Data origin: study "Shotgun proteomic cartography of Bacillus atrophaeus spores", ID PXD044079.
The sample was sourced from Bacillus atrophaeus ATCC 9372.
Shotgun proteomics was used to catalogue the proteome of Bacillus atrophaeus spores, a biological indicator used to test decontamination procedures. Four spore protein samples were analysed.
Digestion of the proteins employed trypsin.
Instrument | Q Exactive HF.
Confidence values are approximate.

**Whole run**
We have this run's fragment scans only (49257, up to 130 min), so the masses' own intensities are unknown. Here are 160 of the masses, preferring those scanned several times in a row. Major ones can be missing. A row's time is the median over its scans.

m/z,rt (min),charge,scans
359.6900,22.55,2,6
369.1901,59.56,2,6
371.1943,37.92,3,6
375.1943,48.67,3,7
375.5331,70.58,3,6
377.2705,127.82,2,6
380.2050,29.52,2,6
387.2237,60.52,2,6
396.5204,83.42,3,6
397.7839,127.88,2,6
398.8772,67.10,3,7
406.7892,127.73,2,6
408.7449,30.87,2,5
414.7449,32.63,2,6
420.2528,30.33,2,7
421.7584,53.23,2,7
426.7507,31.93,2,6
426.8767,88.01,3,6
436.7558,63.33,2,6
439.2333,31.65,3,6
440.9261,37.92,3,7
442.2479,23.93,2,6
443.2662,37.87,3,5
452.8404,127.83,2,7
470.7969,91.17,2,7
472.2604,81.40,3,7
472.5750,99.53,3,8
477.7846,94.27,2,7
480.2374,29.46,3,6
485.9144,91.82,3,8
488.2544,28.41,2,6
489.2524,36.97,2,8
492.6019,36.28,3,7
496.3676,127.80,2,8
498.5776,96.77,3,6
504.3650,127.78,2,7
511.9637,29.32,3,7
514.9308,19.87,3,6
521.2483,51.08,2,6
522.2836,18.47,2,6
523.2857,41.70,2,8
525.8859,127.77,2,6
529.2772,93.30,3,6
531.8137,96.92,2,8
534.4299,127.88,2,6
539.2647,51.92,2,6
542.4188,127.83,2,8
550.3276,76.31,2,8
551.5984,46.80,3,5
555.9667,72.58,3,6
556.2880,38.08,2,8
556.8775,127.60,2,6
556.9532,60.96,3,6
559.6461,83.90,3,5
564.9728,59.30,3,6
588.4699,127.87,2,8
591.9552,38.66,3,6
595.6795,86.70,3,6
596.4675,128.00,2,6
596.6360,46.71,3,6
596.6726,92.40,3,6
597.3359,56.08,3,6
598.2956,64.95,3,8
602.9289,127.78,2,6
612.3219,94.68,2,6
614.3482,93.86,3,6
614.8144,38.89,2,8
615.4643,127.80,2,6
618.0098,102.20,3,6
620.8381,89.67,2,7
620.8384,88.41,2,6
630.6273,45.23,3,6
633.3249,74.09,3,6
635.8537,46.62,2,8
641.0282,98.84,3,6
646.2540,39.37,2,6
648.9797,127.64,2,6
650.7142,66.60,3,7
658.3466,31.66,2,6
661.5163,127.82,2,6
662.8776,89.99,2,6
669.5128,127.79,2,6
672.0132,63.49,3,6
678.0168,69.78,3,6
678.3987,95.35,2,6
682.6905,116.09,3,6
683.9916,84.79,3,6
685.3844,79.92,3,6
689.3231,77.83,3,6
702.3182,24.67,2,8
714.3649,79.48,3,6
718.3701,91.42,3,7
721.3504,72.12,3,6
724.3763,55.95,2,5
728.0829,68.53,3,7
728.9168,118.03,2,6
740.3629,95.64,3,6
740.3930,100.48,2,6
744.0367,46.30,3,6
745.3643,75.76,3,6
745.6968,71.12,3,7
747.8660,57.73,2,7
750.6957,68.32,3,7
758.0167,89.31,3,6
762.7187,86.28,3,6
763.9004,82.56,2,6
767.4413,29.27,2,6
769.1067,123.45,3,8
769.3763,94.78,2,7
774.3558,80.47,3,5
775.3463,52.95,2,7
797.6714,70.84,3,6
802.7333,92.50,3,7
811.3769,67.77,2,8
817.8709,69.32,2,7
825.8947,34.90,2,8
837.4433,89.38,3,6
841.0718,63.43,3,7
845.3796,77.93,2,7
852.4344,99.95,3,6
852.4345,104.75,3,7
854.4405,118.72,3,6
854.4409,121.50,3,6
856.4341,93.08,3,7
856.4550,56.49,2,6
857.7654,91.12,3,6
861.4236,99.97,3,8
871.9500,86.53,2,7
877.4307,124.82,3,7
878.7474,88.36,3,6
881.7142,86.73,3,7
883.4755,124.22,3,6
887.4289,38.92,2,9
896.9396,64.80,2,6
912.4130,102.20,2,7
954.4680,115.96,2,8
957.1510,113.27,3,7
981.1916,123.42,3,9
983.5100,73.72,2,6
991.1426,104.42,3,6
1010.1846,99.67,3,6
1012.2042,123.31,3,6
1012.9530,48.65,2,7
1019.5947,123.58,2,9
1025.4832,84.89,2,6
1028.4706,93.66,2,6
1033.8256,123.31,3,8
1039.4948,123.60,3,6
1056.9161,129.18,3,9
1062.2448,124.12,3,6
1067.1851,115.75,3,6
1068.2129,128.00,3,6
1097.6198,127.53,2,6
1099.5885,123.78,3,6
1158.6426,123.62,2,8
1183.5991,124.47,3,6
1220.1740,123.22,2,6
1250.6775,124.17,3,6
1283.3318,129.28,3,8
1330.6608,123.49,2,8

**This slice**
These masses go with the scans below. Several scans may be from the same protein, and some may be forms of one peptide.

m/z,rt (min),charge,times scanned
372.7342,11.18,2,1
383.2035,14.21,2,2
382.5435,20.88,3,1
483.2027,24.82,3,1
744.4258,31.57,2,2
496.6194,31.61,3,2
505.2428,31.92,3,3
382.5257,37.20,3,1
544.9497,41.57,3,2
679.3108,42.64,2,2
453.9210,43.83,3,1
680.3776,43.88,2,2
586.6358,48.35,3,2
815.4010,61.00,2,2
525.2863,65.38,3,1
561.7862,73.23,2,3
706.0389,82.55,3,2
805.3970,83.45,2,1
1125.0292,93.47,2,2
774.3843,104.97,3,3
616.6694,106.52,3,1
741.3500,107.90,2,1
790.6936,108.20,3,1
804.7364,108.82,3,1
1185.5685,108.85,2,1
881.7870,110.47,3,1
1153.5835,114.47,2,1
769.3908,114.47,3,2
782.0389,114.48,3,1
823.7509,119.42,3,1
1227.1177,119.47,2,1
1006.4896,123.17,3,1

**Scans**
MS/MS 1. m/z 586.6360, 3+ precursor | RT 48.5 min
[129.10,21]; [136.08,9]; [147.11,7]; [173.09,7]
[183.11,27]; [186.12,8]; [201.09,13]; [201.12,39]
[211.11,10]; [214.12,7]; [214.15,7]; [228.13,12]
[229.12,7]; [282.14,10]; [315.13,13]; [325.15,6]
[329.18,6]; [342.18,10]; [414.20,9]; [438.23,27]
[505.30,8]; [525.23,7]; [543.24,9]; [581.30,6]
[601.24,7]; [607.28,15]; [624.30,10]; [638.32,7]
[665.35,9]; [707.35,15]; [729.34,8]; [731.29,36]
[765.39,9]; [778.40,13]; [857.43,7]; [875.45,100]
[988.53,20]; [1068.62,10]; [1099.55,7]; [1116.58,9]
Call: EVAENVQLPASDTEKK (99%)
From: Peptide deformylase (def, A0ABN3Z844)
Labelled peaks:
129.10	y1-H2O
147.11	y1
173.09	internal-AE-CO
186.12	internal-NV-CO
201.09	internal-AE
201.12	a2
211.11	b2-H2O
214.12	internal-NV
228.13	internal-VQ
229.12	b2
282.14	b3-H2O
315.13	internal-AEN
342.18	internal-NVQ
414.20	internal-VAEN
438.23	y8^2
505.30	y4
525.23	b5-H2O
543.24	b5
601.24	internal-PASDTE
624.30	b6-H2O
665.35	y12^2
707.35	y6
765.39	y14^2
778.40	y7
857.43	y8-H2O
875.45	y8
988.53	y9
1116.58	y10

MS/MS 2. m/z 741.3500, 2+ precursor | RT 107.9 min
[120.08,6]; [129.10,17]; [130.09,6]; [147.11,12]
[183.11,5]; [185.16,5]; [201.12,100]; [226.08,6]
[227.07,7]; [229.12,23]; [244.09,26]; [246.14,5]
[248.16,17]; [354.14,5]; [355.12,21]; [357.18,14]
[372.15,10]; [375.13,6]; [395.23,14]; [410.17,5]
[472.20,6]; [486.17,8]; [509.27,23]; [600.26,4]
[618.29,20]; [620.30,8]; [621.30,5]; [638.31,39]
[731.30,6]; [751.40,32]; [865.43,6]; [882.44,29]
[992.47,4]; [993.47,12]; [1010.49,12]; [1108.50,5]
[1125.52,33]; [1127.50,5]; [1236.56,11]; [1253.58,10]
Call: DIQDQMIENFTK (99%)
From: Catalase (BATR1942_17275, A0ABM5M2Q5)
Labelled peaks:
120.08	F immonium
129.10	y1-H2O
130.09	y1-NH3
147.11	y1
201.12	a2
229.12	b2
244.09	internal-QD
248.16	y2
357.18	b3
372.15	internal-QDQ
375.13	internal-DQM
395.23	y3
472.20	b4
509.27	y4
600.26	b5
618.29	y10-H2O^2
620.30	y5-H2O
638.31	y5
731.30	b6
751.40	y6
882.44	y7
993.47	y8-NH3
1010.49	y8
1108.50	y9-NH3
1125.52	y9
1236.56	y10-NH3
1253.58	y10

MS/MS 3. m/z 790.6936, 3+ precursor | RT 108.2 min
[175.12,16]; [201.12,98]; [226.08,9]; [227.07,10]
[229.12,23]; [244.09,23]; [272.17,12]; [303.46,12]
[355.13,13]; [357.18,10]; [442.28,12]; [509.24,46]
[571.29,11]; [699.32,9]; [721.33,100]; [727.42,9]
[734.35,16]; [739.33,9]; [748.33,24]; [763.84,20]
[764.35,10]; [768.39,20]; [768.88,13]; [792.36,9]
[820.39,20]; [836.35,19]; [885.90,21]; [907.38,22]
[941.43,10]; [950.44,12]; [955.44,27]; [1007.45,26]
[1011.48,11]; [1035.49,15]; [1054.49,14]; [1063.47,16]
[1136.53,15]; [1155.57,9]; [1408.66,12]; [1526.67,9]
Compared with scan 2, the neutral mass is about 888.37 Da heavier. Shared peaks include that scan's b2 and b3. Moved by the same mass: scan 2's y1 to 1035.49 (y9 here), y2 to 1136.53 (y10 here), y5 to 1526.67 (y13 here).
Call: DIQDQMIENFTKADPDYGNR (99%)
From: Catalase (BATR1942_17275, A0ABM5M2Q5)
Labelled peaks:
175.12	y1
201.12	a2
229.12	b2
244.09	internal-QD
357.18	b3
509.24	y4
699.32	y12^2
721.33	y6
763.84	y13^2
820.39	y14^2
836.35	y7
885.90	y15^2
907.38	y8
941.43	y16-NH3^2
1007.45	y17^2
1035.49	y9
1136.53	y10
1526.67	y13

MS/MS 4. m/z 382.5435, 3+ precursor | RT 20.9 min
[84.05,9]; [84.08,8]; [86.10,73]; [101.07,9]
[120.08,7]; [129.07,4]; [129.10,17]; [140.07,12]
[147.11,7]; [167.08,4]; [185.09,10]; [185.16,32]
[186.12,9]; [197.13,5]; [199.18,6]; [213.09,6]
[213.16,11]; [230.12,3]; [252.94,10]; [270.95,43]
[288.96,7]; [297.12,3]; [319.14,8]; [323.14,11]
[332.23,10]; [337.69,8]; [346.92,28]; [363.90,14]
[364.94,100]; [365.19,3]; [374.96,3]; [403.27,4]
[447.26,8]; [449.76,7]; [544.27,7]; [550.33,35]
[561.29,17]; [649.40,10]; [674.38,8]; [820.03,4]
Call: ETQILNDGKK (99%)
From: Member of the processed secretome (BATR1942_16815, A0ABM5M2I9)
Labelled peaks:
84.05	E-H2O immonium
84.08	K-NH3 immonium
86.10	L/I immonium
101.07	Q immonium
129.10	y1-H2O
147.11	y1
213.09	b2-H2O
332.23	y3
337.69	y6^2
447.26	y4
449.76	y8-NH3^2
544.27	y5-NH3
561.29	y5
674.38	y6

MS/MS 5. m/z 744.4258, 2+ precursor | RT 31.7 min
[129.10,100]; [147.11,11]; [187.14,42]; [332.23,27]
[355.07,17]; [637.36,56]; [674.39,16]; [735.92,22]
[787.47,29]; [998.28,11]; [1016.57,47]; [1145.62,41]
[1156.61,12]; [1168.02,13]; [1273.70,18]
Compared with scan 4, this peptide measures about 342.23 Da heavier. Recurring here: scan 4's y1, y3 and y6.
Call: TLKETQILNDGKK (99%)
From: Member of the processed secretome (BATR1942_16815, A0ABM5M2I9)
Labelled peaks:
129.10	y1-H2O
147.11	y1
187.14	a2
332.23	y3
637.36	y11^2
674.39	y6
735.92	precursor-NH3^2
787.47	y7
1016.57	y9
1145.62	y10
1156.61	b10
1273.70	y11

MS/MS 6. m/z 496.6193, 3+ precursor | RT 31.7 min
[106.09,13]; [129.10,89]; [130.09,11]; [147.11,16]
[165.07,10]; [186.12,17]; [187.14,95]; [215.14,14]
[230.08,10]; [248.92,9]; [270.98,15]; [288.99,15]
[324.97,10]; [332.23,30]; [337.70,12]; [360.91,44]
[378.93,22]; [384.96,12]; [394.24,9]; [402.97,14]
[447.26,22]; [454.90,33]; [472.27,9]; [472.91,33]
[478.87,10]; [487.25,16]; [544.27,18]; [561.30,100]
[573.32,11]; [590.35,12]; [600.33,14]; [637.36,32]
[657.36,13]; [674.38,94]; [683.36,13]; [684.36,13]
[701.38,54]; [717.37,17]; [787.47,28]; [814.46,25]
The same neutral mass as scan 5, at another charge and at about the same time. Shared peaks include that scan's y1, y3, y6, y7 and y11^2.
Call: TLKETQILNDGKK (99%)
From: Member of the processed secretome (BATR1942_16815, A0ABM5M2I9)
Labelled peaks:
129.10	y1-H2O
130.09	y1-NH3
147.11	y1
186.12	internal-GK
187.14	a2
215.14	b2
230.08	internal-ND
332.23	y3
337.70	y6^2
394.24	y7^2
447.26	y4
472.27	b4
544.27	y5-NH3
561.30	y5
573.32	b5
637.36	y11^2
657.36	y6-NH3
674.38	y6
683.36	b6-H2O
684.36	b6-NH3
701.38	b6
787.47	y7
814.46	b7

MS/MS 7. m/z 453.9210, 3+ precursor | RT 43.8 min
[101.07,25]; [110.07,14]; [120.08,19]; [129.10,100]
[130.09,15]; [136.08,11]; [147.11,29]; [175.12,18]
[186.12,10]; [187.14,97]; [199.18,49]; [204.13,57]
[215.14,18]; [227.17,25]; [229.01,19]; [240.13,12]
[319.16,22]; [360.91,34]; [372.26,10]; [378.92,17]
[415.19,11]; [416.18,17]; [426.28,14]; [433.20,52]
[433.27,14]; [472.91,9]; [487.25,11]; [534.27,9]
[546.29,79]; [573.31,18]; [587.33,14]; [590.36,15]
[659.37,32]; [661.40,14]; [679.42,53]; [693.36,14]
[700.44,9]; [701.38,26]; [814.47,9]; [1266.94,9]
Relative to scan 6, this peptide measures about 128.09 Da lighter. Recurring here: scan 6's b2, b6, b7 and y1. Moved by the same mass: that scan's y3 to 204.13 (y2 here), y4 to 319.16 (y3 here), y5 to 433.20 (y4 here), y6 to 546.29 (y5 here), y7 to 659.37 (y6 here).
Call: TLKETQILNDGK (99%)
From: Member of the processed secretome (BATR1942_16815, A0ABM5M2I9)
Labelled peaks:
101.07	Q immonium
129.10	y1-H2O
130.09	y1-NH3
147.11	y1
186.12	y2-H2O
187.14	a2
199.18	internal-IL-CO
204.13	y2
215.14	b2
227.17	internal-IL
319.16	y3
415.19	y4-H2O
416.18	y4-NH3
433.20	y4
487.25	internal-KETQ
546.29	y5
573.31	y10^2
659.37	y6
701.38	b6
814.47	b7

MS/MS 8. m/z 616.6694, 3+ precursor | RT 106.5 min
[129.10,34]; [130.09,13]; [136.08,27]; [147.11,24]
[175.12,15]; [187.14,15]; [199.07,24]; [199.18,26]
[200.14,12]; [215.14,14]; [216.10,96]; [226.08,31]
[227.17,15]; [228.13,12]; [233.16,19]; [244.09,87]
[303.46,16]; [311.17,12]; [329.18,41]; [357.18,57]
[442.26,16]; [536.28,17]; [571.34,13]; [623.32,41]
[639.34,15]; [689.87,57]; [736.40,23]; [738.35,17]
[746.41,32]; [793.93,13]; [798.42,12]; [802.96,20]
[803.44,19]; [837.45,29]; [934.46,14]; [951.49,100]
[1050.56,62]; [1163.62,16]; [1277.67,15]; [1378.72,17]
Call: NELITNLVNTLSTC[+57.0215]KK (99%)
From: Catalase (BATR1942_17275, A0ABM5M2Q5)
Labelled peaks:
129.10	y1-H2O
130.09	y1-NH3
147.11	y1
187.14	internal-IT-CO
199.18	internal-LI-CO
200.14	internal-NL-CO
215.14	internal-IT
216.10	a2
226.08	b2-H2O
227.17	internal-LI
228.13	internal-NL
244.09	b2
329.18	a3
357.18	b3
442.26	internal-LITN
536.28	y4
623.32	y5
639.34	y11^2
689.87	y12^2
736.40	y6
746.41	y13^2
798.42	b7
802.96	y14^2
837.45	y7
934.46	y8-NH3
951.49	y8
1050.56	y9
1163.62	y10
1277.67	y11
1378.72	y12

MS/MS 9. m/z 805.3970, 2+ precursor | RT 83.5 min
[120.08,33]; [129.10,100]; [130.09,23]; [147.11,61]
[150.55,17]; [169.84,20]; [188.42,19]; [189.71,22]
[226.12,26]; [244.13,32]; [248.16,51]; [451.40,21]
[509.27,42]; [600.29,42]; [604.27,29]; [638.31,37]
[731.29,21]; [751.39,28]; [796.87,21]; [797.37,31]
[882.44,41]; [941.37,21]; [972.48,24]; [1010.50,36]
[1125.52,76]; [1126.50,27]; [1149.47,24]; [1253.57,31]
Compared with scan 2, the neutral mass is about 128.09 Da heavier. The peaks in common include scan 2's y2, y4, y5, y6, y7, y8, y9 and y10. Shifted by that mass: that scan's b4 to 600.29 (b5 here).
Call: KDIQDQMIENFTK (99%)
From: Catalase (BATR1942_17275, A0ABM5M2Q5)
Labelled peaks:
120.08	F immonium
129.10	y1-H2O
130.09	y1-NH3
147.11	y1
226.12	b2-H2O
244.13	b2
248.16	y2
509.27	y4
600.29	b5
638.31	y5
751.39	y6
796.87	precursor-NH3^2
797.37	precursor-NH3^2 13C
882.44	y7
972.48	b8
1010.50	y8
1125.52	y9
1253.57	y10

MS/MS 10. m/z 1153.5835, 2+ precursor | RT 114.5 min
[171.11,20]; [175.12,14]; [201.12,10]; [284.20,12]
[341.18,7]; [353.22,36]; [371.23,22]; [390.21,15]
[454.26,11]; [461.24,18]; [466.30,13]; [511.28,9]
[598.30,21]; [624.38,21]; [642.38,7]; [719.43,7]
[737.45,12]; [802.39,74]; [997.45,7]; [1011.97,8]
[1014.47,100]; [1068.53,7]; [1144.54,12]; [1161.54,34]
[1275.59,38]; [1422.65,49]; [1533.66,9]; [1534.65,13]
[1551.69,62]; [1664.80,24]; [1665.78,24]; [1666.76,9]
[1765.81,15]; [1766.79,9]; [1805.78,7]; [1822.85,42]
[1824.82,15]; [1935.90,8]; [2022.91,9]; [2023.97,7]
Call: AVLSLGTIEFNFPDGFHANTR (99%)
From: Member of the processed secretome (BATR1942_16815, A0ABM5M2I9)
Labelled peaks:
171.11	b2
175.12	y1
201.12	internal-LS
284.20	b3
353.22	b4-H2O
371.23	b4
390.21	y3
461.24	y4
466.30	b5-H2O
598.30	y5
624.38	b7-H2O
642.38	b7
737.45	b8-H2O
802.39	y7
997.45	y9-NH3
1011.97	y18^2
1014.47	y9
1068.53	y19^2
1161.54	y10
1275.59	y11
1422.65	y12
1533.66	y13-H2O
1534.65	y13-NH3
1551.69	y13
1664.80	y14
1765.81	y15
1822.85	y16

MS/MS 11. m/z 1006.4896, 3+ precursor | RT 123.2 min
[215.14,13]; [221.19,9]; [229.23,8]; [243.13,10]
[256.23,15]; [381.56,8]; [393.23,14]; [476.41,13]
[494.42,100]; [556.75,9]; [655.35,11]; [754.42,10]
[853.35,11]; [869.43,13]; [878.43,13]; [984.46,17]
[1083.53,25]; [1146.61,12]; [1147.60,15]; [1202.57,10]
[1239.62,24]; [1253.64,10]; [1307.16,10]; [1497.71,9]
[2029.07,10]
Call: no confident match

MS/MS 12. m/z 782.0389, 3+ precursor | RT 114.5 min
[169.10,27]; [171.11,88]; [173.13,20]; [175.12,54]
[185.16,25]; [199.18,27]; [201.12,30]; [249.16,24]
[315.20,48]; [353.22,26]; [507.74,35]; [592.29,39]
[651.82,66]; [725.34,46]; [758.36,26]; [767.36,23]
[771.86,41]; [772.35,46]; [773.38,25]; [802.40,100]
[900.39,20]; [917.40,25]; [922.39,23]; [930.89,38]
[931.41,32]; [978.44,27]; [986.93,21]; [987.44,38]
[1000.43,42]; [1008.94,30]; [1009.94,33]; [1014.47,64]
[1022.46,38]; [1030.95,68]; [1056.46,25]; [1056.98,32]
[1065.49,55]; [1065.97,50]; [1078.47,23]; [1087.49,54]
Call: AVLSLGTIEFNFPDGFHANTR plus a calcium ion in place of two protons (+37.947 Da), site not determined (40%)
From: Member of the processed secretome (BATR1942_16815, A0ABM5M2I9), if the peptide is right
Labelled peaks:
171.11	b2
173.13	internal-LS-CO
175.12	y1
201.12	internal-LS
353.22	b4-H2O
507.74	y9^2
725.34	y19^3
758.36	y20^3
802.40	y7
900.39	y8-NH3
922.39	y16-NH3^2
930.89	y16^2
978.44	y17-H2O^2
987.44	y17^2
1014.47	y9
1022.46	y18-NH3^2
1030.95	y18^2
1087.49	y19^2

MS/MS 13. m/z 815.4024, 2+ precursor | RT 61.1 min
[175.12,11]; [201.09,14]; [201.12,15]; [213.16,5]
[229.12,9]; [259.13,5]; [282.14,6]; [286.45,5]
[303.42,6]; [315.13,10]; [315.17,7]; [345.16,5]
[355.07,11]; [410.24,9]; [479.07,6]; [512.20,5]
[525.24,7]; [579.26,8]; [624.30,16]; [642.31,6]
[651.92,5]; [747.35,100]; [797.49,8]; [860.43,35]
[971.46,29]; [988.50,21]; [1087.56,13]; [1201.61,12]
Relative to scan 1, the neutral mass is about 128.10 Da lighter. The peaks in common include that scan's b2. Shifted by that mass: that scan's y6 to 579.26 (y5 here), y8 to 747.35 (y7 here), y9 to 860.43 (y8 here), y10 to 988.50 (y9 here).
Call: EVAENVQLPASDTEK (99%)
From: Peptide deformylase (def, A0ABN3Z844)
Labelled peaks:
201.09	internal-AE
201.12	a2
229.12	b2
259.13	y2-NH3
282.14	b3-H2O
315.13	internal-AEN
410.24	internal-QLPA
525.24	b5-H2O
579.26	y5
624.30	b6-H2O
642.31	b6
747.35	y7
860.43	y8
971.46	y9-NH3
988.50	y9
1087.56	y10
1201.61	y11

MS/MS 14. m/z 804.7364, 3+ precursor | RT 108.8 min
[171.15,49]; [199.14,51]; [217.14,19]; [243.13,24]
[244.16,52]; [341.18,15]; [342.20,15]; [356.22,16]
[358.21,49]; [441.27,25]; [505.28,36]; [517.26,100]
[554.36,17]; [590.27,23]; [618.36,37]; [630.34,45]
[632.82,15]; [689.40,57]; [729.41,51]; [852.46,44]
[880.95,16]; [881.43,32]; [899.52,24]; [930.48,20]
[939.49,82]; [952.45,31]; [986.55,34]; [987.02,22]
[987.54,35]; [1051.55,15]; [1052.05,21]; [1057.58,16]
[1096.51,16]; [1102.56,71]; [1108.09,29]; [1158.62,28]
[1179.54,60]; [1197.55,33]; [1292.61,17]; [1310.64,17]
Call: MIAIHAEDASGTLYSYALFNPK (99%)
From: Peptide deformylase (def, A0ABN3Z844)
Labelled peaks:
217.14	a2
244.16	y2
341.18	y3-NH3
358.21	y3
505.28	y4
590.27	b12-H2O^2
618.36	y5
689.40	y6
852.46	y7
939.49	y8
952.45	b9
1096.51	b11
1102.56	y9
1179.54	b12-H2O
1197.55	b12
1292.61	b13-H2O
1310.64	b13
Probable co-eluting peptide: VVIELVESEEKTASGIVLPDSAK (3+, m/z 805.11): b2 199.14, b4 441.27, y5 517.26, b5 554.36, y6 630.34, y7 729.41, y9 899.52, y10 986.55, y11 1057.58

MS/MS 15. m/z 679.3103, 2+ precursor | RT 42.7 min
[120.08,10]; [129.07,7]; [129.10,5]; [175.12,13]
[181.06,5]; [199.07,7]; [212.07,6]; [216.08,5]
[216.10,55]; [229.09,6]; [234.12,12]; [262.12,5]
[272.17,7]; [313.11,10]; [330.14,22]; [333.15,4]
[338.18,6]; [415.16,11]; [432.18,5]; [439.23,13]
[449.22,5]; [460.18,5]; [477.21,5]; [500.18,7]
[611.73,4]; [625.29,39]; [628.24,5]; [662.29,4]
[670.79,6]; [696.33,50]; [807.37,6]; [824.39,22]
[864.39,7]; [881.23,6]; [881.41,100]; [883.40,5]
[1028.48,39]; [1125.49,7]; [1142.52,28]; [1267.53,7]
Call: TNNFGQAGETYR (99%)
From: Catalase (BATR1942_17275, A0ABM5M2Q5)
Labelled peaks:
120.08	F immonium
129.07	internal-AG
175.12	y1
199.07	b2-NH3
216.10	b2
229.09	internal-NN
234.12	internal-NF-CO
262.12	internal-NF
313.11	b3-NH3
330.14	b3
338.18	y2
439.23	y3
449.22	a4
460.18	b4-NH3
477.21	b4
625.29	y5
662.29	b6
670.79	precursor-NH3^2
696.33	y6
807.37	y7-NH3
824.39	y7
864.39	y8-NH3
881.41	y8
1028.48	y9
1125.49	y10-NH3
1142.52	y10

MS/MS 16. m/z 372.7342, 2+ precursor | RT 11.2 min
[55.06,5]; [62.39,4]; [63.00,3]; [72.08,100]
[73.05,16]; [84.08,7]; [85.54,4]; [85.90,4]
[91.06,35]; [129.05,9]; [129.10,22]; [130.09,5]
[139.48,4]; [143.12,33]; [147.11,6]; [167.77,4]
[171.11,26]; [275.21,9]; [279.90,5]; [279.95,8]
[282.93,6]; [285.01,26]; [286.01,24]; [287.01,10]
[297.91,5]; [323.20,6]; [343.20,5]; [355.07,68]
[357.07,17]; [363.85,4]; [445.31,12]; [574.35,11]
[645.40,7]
Call: VAEGLKK (98%)
From: Catalase (BATR1942_17275, A0ABM5M2Q5)
Labelled peaks:
72.08	V immonium
84.08	K-NH3 immonium
129.10	y1-H2O
130.09	y1-NH3
143.12	a2
147.11	y1
171.11	b2
275.21	y2
323.20	y6^2
445.31	y4
574.35	y5
645.40	y6

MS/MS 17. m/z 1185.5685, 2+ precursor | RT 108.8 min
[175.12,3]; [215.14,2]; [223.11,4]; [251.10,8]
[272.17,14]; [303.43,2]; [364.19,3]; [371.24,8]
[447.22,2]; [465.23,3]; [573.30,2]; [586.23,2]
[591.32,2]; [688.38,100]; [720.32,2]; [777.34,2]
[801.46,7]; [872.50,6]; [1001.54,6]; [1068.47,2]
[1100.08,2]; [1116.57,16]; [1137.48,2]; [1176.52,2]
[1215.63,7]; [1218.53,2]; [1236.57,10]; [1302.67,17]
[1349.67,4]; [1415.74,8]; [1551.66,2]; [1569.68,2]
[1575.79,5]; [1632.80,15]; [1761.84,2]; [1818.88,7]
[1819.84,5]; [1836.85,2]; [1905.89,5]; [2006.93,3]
Call: SYLTSGEGC[+57.0215]LSVDEAIPGYVPR (99%)
From: Peptide deformylase (def, A0ABN3Z844)
Labelled peaks:
175.12	y1
215.14	internal-LT
223.11	a2
251.10	b2
272.17	y2
364.19	b3
371.24	y3
447.22	b4-H2O
465.23	b4
591.32	y5
688.38	y6
720.32	b7-H2O
777.34	b8-H2O
801.46	y7
872.50	y8
1001.54	y9
1068.47	b10
1116.57	y10
1137.48	b11-H2O
1215.63	y11
1236.57	b12-H2O
1302.67	y12
1415.74	y13
1551.66	b15-H2O
1569.68	b15
1575.79	y14
1632.80	y15
1761.84	y16
1818.88	y17
1836.85	b18
1905.89	y18
2006.93	y19

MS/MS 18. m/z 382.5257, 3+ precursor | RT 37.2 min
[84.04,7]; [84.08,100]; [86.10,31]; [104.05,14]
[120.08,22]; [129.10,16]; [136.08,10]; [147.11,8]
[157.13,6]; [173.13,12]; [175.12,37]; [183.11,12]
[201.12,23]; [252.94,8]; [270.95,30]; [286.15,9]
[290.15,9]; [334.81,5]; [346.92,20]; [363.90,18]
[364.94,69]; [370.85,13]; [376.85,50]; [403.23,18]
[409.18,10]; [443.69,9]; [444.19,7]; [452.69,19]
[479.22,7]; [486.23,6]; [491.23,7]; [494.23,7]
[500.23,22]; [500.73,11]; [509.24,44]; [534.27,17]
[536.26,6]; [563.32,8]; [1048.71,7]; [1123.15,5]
Call: KVSDHGLDM[+15.9949]K (90%)
From: YaaT (BATR1942_18770, A0ABM5M3R4)
Labelled peaks:
84.08	K-NH3 immonium
86.10	L/I immonium
104.05	M immonium
129.10	y1-H2O
147.11	y1
290.15	y5^2
376.85	precursor-NH3^3
491.23	b9-H2O^2
500.23	b9^2
500.73	y9-NH3^2
509.24	y9^2

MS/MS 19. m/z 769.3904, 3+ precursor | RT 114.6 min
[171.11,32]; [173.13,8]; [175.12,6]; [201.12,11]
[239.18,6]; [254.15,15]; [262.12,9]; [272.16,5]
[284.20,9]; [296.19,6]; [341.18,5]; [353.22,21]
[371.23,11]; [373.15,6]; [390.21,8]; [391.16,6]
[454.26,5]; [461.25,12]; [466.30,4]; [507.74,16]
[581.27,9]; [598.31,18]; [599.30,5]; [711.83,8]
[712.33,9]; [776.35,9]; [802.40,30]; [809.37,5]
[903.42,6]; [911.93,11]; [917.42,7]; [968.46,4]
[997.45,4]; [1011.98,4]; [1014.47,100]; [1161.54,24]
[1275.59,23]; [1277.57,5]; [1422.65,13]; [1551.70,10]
Same neutral mass as scan 10, in a different charge state and at about the same time. The peaks in common include that scan's y5, y7, y9, y10, y11, y12, y13 and y18^2.
Call: AVLSLGTIEFNFPDGFHANTR (99%)
From: Member of the processed secretome (BATR1942_16815, A0ABM5M2I9)
Labelled peaks:
171.11	b2
173.13	internal-LS-CO
175.12	y1
201.12	internal-LS
254.15	internal-LGT-H2O
262.12	internal-FN
272.16	internal-LGT
284.20	b3
353.22	b4-H2O
371.23	b4
373.15	internal-EFN-H2O
390.21	y3
391.16	internal-EFN
461.25	y4
466.30	b5-H2O
507.74	y9^2
581.27	y10^2
598.31	y5
711.83	y12^2
712.33	y12^2 13C
776.35	y13^2
802.40	y7
903.42	y16-NH3^2
911.93	y16^2
917.42	y8
997.45	y9-NH3
1011.98	y18^2
1014.47	y9
1161.54	y10
1275.59	y11
1422.65	y12
1551.70	y13

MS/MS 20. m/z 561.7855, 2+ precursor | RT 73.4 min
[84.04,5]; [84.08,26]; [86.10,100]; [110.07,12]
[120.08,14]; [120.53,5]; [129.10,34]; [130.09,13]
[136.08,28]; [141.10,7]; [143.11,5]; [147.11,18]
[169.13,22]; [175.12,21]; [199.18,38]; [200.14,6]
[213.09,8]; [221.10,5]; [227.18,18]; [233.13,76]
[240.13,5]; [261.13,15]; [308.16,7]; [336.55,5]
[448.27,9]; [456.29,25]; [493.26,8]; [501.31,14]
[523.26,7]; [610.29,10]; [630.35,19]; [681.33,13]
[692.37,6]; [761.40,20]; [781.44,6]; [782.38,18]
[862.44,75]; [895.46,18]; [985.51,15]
Call: M[+15.9949]ITMENIVR (99%)
From: Peptide deformylase (def, A0ABN3Z844)
Labelled peaks:
84.04	E-H2O immonium
86.10	L/I immonium
175.12	y1
233.13	a2
261.13	b2
501.31	y4
630.35	y5
761.40	y6
862.44	y7
Probable co-eluting peptide: LIITASGGSFR (2+, m/z 561.32): b2 227.18, y6 610.29, y7 681.33, y8 782.38, y9 895.46

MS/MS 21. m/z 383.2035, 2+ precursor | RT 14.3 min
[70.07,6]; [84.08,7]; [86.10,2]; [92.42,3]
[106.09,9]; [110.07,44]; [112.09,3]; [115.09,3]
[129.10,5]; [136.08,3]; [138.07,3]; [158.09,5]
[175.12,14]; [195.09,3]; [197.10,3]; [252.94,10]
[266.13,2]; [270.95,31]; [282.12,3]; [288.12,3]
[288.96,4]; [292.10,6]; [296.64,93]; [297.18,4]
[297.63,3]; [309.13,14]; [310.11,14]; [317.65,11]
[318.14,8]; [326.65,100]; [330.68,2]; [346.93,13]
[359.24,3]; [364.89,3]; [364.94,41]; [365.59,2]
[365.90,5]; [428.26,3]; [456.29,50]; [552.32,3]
Call: DGHPALR (95%)
From: Peptide deformylase (def, A0ABN3Z844)
Labelled peaks:
70.07	P immonium
86.10	L/I immonium
110.07	H immonium
112.09	R-NH3 immonium
158.09	y1-NH3
175.12	y1
282.12	a3
292.10	b3-H2O
297.18	y5^2
310.11	b3
359.24	y3
456.29	y4

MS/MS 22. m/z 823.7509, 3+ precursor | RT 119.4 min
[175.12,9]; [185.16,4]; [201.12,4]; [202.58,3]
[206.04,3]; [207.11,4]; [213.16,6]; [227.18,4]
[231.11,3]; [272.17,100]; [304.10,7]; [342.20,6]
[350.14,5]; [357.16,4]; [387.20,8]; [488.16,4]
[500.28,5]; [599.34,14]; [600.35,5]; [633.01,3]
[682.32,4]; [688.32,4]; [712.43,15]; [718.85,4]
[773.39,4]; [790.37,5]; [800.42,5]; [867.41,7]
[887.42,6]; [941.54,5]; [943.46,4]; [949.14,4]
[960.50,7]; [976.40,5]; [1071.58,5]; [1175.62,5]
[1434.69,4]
Call: GDM[+15.9949]VNGLGIGSFYAETQLVIDPR selected as M+1 (75%) / GDM[+15.9949]VN[+0.9840]GLGIGSFYAETQLVIDPR (15%)
Either deamidation, or the instrument picked a heavier isotope.
From: Member of the processed secretome (BATR1942_16815, A0ABM5M2I9)
Labelled peaks for the first candidate:
175.12	y1
185.16	internal-LV-CO
213.16	internal-LV
272.17	y2
387.20	y3
500.28	y4
599.34	y5
712.43	y6
941.54	y8

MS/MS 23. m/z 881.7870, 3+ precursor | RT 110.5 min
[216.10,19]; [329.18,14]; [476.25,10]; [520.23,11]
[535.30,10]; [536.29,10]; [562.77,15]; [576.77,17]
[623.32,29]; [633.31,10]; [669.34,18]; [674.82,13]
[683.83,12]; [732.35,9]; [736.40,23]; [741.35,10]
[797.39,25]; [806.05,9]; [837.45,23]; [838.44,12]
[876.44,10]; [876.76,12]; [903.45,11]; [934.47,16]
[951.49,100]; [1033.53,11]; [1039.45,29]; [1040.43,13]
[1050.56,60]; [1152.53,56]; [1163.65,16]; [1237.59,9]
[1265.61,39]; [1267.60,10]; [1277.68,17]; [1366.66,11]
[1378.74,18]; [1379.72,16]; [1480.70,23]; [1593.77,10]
Relative to scan 8, the neutral mass is about 795.35 Da heavier. Recurring here: scan 8's y4, y5, y6, y7, y8, y9, y11 and y12. Shifted by that mass: scan 8's b2 to 1039.45 (b8 here), b3 to 1152.53 (b9 here), b7 to 1593.77 (b13 here).
Call: FSEFERNELITNLVNTLSTC[+57.0215]KK (99%)
From: Catalase (BATR1942_17275, A0ABM5M2Q5)
Labelled peaks:
216.10	internal-TN
329.18	internal-ITN
476.25	y8^2
520.23	b8^2
536.29	y4
576.77	b9^2
623.32	y5
633.31	b10^2
674.82	b11-H2O^2
683.83	b11^2
732.35	b12-NH3^2
736.40	y6
797.39	b13^2
837.45	y7
934.47	y8-NH3
951.49	y8
1033.53	y9-NH3
1039.45	b8
1050.56	y9
1152.53	b9
1163.65	y10
1265.61	b10
1277.68	y11
1366.66	b11
1378.74	y12
1480.70	b12
1593.77	b13

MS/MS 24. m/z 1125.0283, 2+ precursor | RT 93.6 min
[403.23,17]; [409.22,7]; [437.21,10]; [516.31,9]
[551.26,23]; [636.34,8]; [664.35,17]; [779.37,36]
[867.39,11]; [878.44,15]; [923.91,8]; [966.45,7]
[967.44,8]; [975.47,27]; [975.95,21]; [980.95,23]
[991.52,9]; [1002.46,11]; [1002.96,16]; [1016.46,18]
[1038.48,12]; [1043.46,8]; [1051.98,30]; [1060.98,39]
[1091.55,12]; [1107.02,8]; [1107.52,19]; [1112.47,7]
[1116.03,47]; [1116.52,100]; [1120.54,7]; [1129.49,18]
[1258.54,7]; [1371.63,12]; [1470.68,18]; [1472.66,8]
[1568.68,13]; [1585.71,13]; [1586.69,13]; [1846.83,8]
Call: LGEHNIDVLEGNEQFINAAK plus a calcium ion in place of two protons (+37.947 Da), site not determined (90%)
From: Trypsin (P00761, Sus scrofa), a common contaminant
Labelled peaks:
403.23	y4
409.22	a4
437.21	b4
516.31	y5
551.26	b5
636.34	a6
664.35	b6
779.37	b7
867.39	b15^2
878.44	b8
923.91	b16^2
966.45	y17-H2O^2
975.47	y17^2
980.95	b17^2
991.52	b9
1016.46	b18^2
1043.46	b19-NH3^2
1051.98	b19^2
1091.55	y10
1116.03	precursor-H2O^2
1116.52	precursor-NH3^2
1258.54	y11
1371.63	y12
1470.68	y13
1568.68	b14-H2O
1585.71	y14
1586.69	b14
1846.83	b16

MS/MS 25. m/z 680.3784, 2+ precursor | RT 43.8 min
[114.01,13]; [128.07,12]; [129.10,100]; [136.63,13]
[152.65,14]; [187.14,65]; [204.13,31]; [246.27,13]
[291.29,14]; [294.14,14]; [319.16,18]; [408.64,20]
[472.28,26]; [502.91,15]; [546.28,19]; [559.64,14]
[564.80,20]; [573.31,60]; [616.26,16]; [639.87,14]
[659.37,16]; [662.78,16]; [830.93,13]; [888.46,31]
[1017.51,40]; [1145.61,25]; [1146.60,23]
The same neutral mass as scan 7, at another charge and at about the same time. The peaks in common include that scan's y2, y3, y5, y6 and y10^2.
Call: TLKETQILNDGK (98%)
From: Member of the processed secretome (BATR1942_16815, A0ABM5M2I9)
Labelled peaks:
129.10	y1-H2O
187.14	a2
204.13	y2
319.16	y3
472.28	b4
546.28	y5
564.80	y10-NH3^2
573.31	y10^2
659.37	y6
1017.51	y9
1145.61	y10

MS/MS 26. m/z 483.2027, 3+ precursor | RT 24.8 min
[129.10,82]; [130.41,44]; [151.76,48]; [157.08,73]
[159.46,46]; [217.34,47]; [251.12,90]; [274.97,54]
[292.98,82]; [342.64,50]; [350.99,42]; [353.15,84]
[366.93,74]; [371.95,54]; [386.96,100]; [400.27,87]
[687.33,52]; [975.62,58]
Call: unknown

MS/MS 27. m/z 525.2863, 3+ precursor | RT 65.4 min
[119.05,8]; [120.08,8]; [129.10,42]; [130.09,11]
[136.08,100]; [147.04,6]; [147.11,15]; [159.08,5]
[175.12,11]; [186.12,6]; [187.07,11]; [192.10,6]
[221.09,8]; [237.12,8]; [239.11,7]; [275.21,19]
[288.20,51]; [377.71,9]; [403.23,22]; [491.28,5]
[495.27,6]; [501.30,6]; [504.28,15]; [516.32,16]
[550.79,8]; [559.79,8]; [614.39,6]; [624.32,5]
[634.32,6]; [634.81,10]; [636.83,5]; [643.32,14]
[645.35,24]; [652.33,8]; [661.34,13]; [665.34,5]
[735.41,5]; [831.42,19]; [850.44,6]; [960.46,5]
Call: VKATTLEGEEIDIR (99%)
From: Peptide deformylase (def, A0ABN3Z844)
Labelled peaks:
175.12	y1
288.20	y2
403.23	y3
501.30	b5
516.32	y4
614.39	b6
645.35	y5
831.42	y7
960.46	y8

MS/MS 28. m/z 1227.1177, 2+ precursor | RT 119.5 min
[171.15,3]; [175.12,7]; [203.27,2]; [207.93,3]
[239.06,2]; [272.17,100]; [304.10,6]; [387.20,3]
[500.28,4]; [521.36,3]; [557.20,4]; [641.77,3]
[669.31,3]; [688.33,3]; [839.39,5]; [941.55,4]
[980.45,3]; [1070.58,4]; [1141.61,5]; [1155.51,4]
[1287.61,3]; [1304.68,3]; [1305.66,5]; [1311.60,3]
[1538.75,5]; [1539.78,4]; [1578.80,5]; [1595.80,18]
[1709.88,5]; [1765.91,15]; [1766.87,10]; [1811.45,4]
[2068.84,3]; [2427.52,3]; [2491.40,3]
Call: GDMVNGLGIGSFYAETQLVIDPR selected as M+1 (99%)
From: Member of the processed secretome (BATR1942_16815, A0ABM5M2I9)
Labelled peaks:
175.12	y1
272.17	y2
304.10	b3
387.20	y3
500.28	y4
557.20	b6-NH3
669.31	b7-H2O
941.55	y8
1070.58	y9
1141.61	y10
1304.68	y11
1311.60	b13
1595.80	y14
1765.91	y16

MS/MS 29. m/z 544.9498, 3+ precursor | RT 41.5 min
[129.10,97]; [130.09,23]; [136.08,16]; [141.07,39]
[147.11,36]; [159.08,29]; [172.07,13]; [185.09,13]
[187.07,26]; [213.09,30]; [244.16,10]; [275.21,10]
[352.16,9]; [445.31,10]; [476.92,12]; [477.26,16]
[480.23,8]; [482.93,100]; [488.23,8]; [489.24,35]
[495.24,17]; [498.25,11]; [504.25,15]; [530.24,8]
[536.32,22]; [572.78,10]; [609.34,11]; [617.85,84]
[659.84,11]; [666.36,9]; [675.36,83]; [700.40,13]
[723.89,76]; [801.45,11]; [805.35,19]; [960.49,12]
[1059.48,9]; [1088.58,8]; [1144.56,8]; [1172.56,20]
Relative to scan 16, this peptide measures about 888.37 Da heavier. Recurring here: scan 16's y1, y2 and y4. Moved by the same mass: that scan's b2 to 1059.48 (b10 here).
Call: ADPDYGNRVAEGLKK (99%)
From: Catalase (BATR1942_17275, A0ABM5M2Q5)
Labelled peaks:
129.10	y1-H2O
130.09	y1-NH3
136.08	Y immonium
147.11	y1
159.08	a2
172.07	internal-GN
185.09	internal-DP-CO
187.07	b2
213.09	internal-DP
275.21	y2
445.31	y4
482.93	y13^3
530.24	b10^2
536.32	y10^2
609.34	y11-NH3^2
617.85	y11^2
666.36	y12-H2O^2
675.36	y12^2
723.89	y13^2
1059.48	b10

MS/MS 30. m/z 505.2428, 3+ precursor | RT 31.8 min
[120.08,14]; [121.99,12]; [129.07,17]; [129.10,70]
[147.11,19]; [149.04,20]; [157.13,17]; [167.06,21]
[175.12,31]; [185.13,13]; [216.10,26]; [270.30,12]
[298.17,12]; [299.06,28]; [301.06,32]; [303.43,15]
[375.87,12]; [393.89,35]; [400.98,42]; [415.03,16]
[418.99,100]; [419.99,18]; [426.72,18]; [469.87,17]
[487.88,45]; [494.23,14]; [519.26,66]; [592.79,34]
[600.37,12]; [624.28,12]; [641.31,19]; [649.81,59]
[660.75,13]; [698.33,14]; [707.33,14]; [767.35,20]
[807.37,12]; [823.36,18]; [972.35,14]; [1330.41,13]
Call: TNNFGQAGETYRR (99%)
From: Catalase (BATR1942_17275, A0ABM5M2Q5)
Labelled peaks:
120.08	F immonium
175.12	y1
216.10	b2
298.17	y4^2
426.72	y7^2
519.26	y9^2
592.79	y10^2
649.81	y11^2
698.33	y12-NH3^2

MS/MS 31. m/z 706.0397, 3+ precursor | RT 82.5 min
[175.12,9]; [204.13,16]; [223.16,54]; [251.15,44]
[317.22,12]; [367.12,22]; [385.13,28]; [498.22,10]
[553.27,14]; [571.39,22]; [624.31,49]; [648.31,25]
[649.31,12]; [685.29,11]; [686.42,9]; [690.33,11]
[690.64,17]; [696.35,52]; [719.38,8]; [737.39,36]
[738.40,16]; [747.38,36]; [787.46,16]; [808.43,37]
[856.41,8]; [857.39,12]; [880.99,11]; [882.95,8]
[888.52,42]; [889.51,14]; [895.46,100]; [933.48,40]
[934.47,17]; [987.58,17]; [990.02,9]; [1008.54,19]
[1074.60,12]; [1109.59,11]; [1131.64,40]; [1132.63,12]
Call: HITFENDKGSVTTDLLIGR (99%)
From: Flavin reductase like domain-containing protein (BATR1942_15930, A0ABM5M1U6)
Labelled peaks:
175.12	y1
223.16	a2
251.15	b2
571.39	y5
686.42	y6
787.46	y7
857.39	b7
882.95	y16^2
888.52	y8
933.48	y17^2
934.47	b17-NH3^2
987.58	y9
990.02	y18^2
1074.60	y10
1131.64	y11
Probable co-eluting peptide: QGDTLSAIASQYR (2+, m/z 705.35): y4 553.27, y5 624.31, y6 737.39, y7 808.43, y8 895.46, y9 1008.54, y10 1109.59

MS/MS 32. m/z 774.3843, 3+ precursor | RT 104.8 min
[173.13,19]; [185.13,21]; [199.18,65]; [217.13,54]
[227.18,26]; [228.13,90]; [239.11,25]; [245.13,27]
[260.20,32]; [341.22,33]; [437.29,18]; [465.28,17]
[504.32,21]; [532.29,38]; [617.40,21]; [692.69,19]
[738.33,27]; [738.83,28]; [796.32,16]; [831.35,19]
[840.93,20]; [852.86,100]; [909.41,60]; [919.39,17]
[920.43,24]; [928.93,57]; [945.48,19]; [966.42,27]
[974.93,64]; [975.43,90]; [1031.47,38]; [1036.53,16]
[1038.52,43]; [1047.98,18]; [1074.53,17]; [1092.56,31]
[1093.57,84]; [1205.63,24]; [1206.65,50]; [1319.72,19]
Call: IITHPNFNGNTLDNDIMLIK with a potassium ion in place of a proton (+37.956 Da) (unlocalised) (40%)
From: Trypsin (P00761, Sus scrofa), a common contaminant, if the peptide is right
Labelled peaks:
199.18	a2
227.18	b2
239.11	internal-TH
245.13	internal-IM
260.20	y2
437.29	a4
465.28	b4
504.32	y4
617.40	y5
738.33	b13^2
738.83	b13^2 13C
852.86	b15^2
909.41	b16^2
920.43	y16-NH3^2
928.93	y16^2
966.42	b17-NH3^2
974.93	b17^2
975.43	b17^2 13C
1031.47	b18^2
1047.98	y18^2

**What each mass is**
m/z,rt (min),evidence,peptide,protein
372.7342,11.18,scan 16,VAEGLKK,Catalase (A0ABM5M2Q5)
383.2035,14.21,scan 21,DGHPALR,def
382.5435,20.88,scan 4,ETQILNDGKK,Member of the processed secretome (A0ABM5M2I9)
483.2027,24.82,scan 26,not assigned,-
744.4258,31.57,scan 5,TLKETQILNDGKK,Member of the processed secretome (A0ABM5M2I9)
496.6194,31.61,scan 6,TLKETQILNDGKK,Member of the processed secretome (A0ABM5M2I9)
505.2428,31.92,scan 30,TNNFGQAGETYRR,Catalase (A0ABM5M2Q5)
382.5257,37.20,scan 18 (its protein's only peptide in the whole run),KVSDHGLDM[+15.9949]K,YaaT (A0ABM5M3R4) (rests on one peptide)
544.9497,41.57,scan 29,ADPDYGNRVAEGLKK,Catalase (A0ABM5M2Q5)
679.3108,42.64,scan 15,TNNFGQAGETYR,Catalase (A0ABM5M2Q5)
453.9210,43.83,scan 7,TLKETQILNDGK,Member of the processed secretome (A0ABM5M2I9)
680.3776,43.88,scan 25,TLKETQILNDGK,Member of the processed secretome (A0ABM5M2I9)
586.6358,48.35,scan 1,EVAENVQLPASDTEKK,def
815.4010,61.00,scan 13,EVAENVQLPASDTEK,def
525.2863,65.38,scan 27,VKATTLEGEEIDIR,def
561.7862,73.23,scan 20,M[+15.9949]ITMENIVR,def
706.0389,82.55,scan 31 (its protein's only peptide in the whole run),HITFENDKGSVTTDLLIGR,Flavin reductase like domain-containing protein (A0ABM5M1U6) (rests on one peptide)
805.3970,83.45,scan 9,KDIQDQMIENFTK,Catalase (A0ABM5M2Q5)
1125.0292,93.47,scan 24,LGEHNIDVLEGNEQFINAAK + a calcium ion in place of two protons (+37.947 Da) (site open),"Trypsin (P00761) of Sus scrofa, a contaminant"
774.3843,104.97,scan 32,"IITHPNFNGNTLDNDIMLIK plus a potassium ion in place of a proton (+37.956 Da), site not determined (only a guess)","Trypsin (P00761) of Sus scrofa, a contaminant, if the peptide is right"
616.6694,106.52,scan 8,NELITNLVNTLSTC[+57.0215]KK,Catalase (A0ABM5M2Q5)
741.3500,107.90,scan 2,DIQDQMIENFTK,Catalase (A0ABM5M2Q5)
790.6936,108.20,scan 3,DIQDQMIENFTKADPDYGNR,Catalase (A0ABM5M2Q5)
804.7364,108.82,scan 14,MIAIHAEDASGTLYSYALFNPK,def
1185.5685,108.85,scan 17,SYLTSGEGC[+57.0215]LSVDEAIPGYVPR,def
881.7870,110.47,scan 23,FSEFERNELITNLVNTLSTC[+57.0215]KK,Catalase (A0ABM5M2Q5)
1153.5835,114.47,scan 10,AVLSLGTIEFNFPDGFHANTR,Member of the processed secretome (A0ABM5M2I9)
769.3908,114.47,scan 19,AVLSLGTIEFNFPDGFHANTR,Member of the processed secretome (A0ABM5M2I9)
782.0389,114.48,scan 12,"AVLSLGTIEFNFPDGFHANTR and a calcium ion in place of two protons (+37.947 Da), position not fixed by the fragments (only a guess)","Member of the processed secretome (A0ABM5M2I9), if the peptide is right"
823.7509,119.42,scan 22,GDM[+15.9949]VNGLGIGSFYAETQLVIDPR selected as M+1 (uncertain),Member of the processed secretome (A0ABM5M2I9)
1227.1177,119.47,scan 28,GDMVNGLGIGSFYAETQLVIDPR selected as M+1,Member of the processed secretome (A0ABM5M2I9)
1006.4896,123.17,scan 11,not assigned,-

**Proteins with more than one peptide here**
- Scans 1, 13, 14, 17, 20, 21 and 27: 7 peptides of Peptide deformylase (def, A0ABN3Z844). These scans cover residues 1-32, 72-93, 102-123 and 129-142 of its 184 residues.
- Scans 2, 3, 8, 9, 15, 16, 23, 29 and 30: 9 peptides of Catalase (BATR1942_17275, A0ABM5M2Q5). These scans cover residues 454-515 of its 547 residues.
- Scans 4, 5, 6, 7, 10, 19, 22, 25 and 28: 5 peptides of Member of the processed secretome (BATR1942_16815, A0ABM5M2I9). These scans cover residues 58-78, 85-97 and 131-153 of its 153 residues. Scan 12 may belong here too.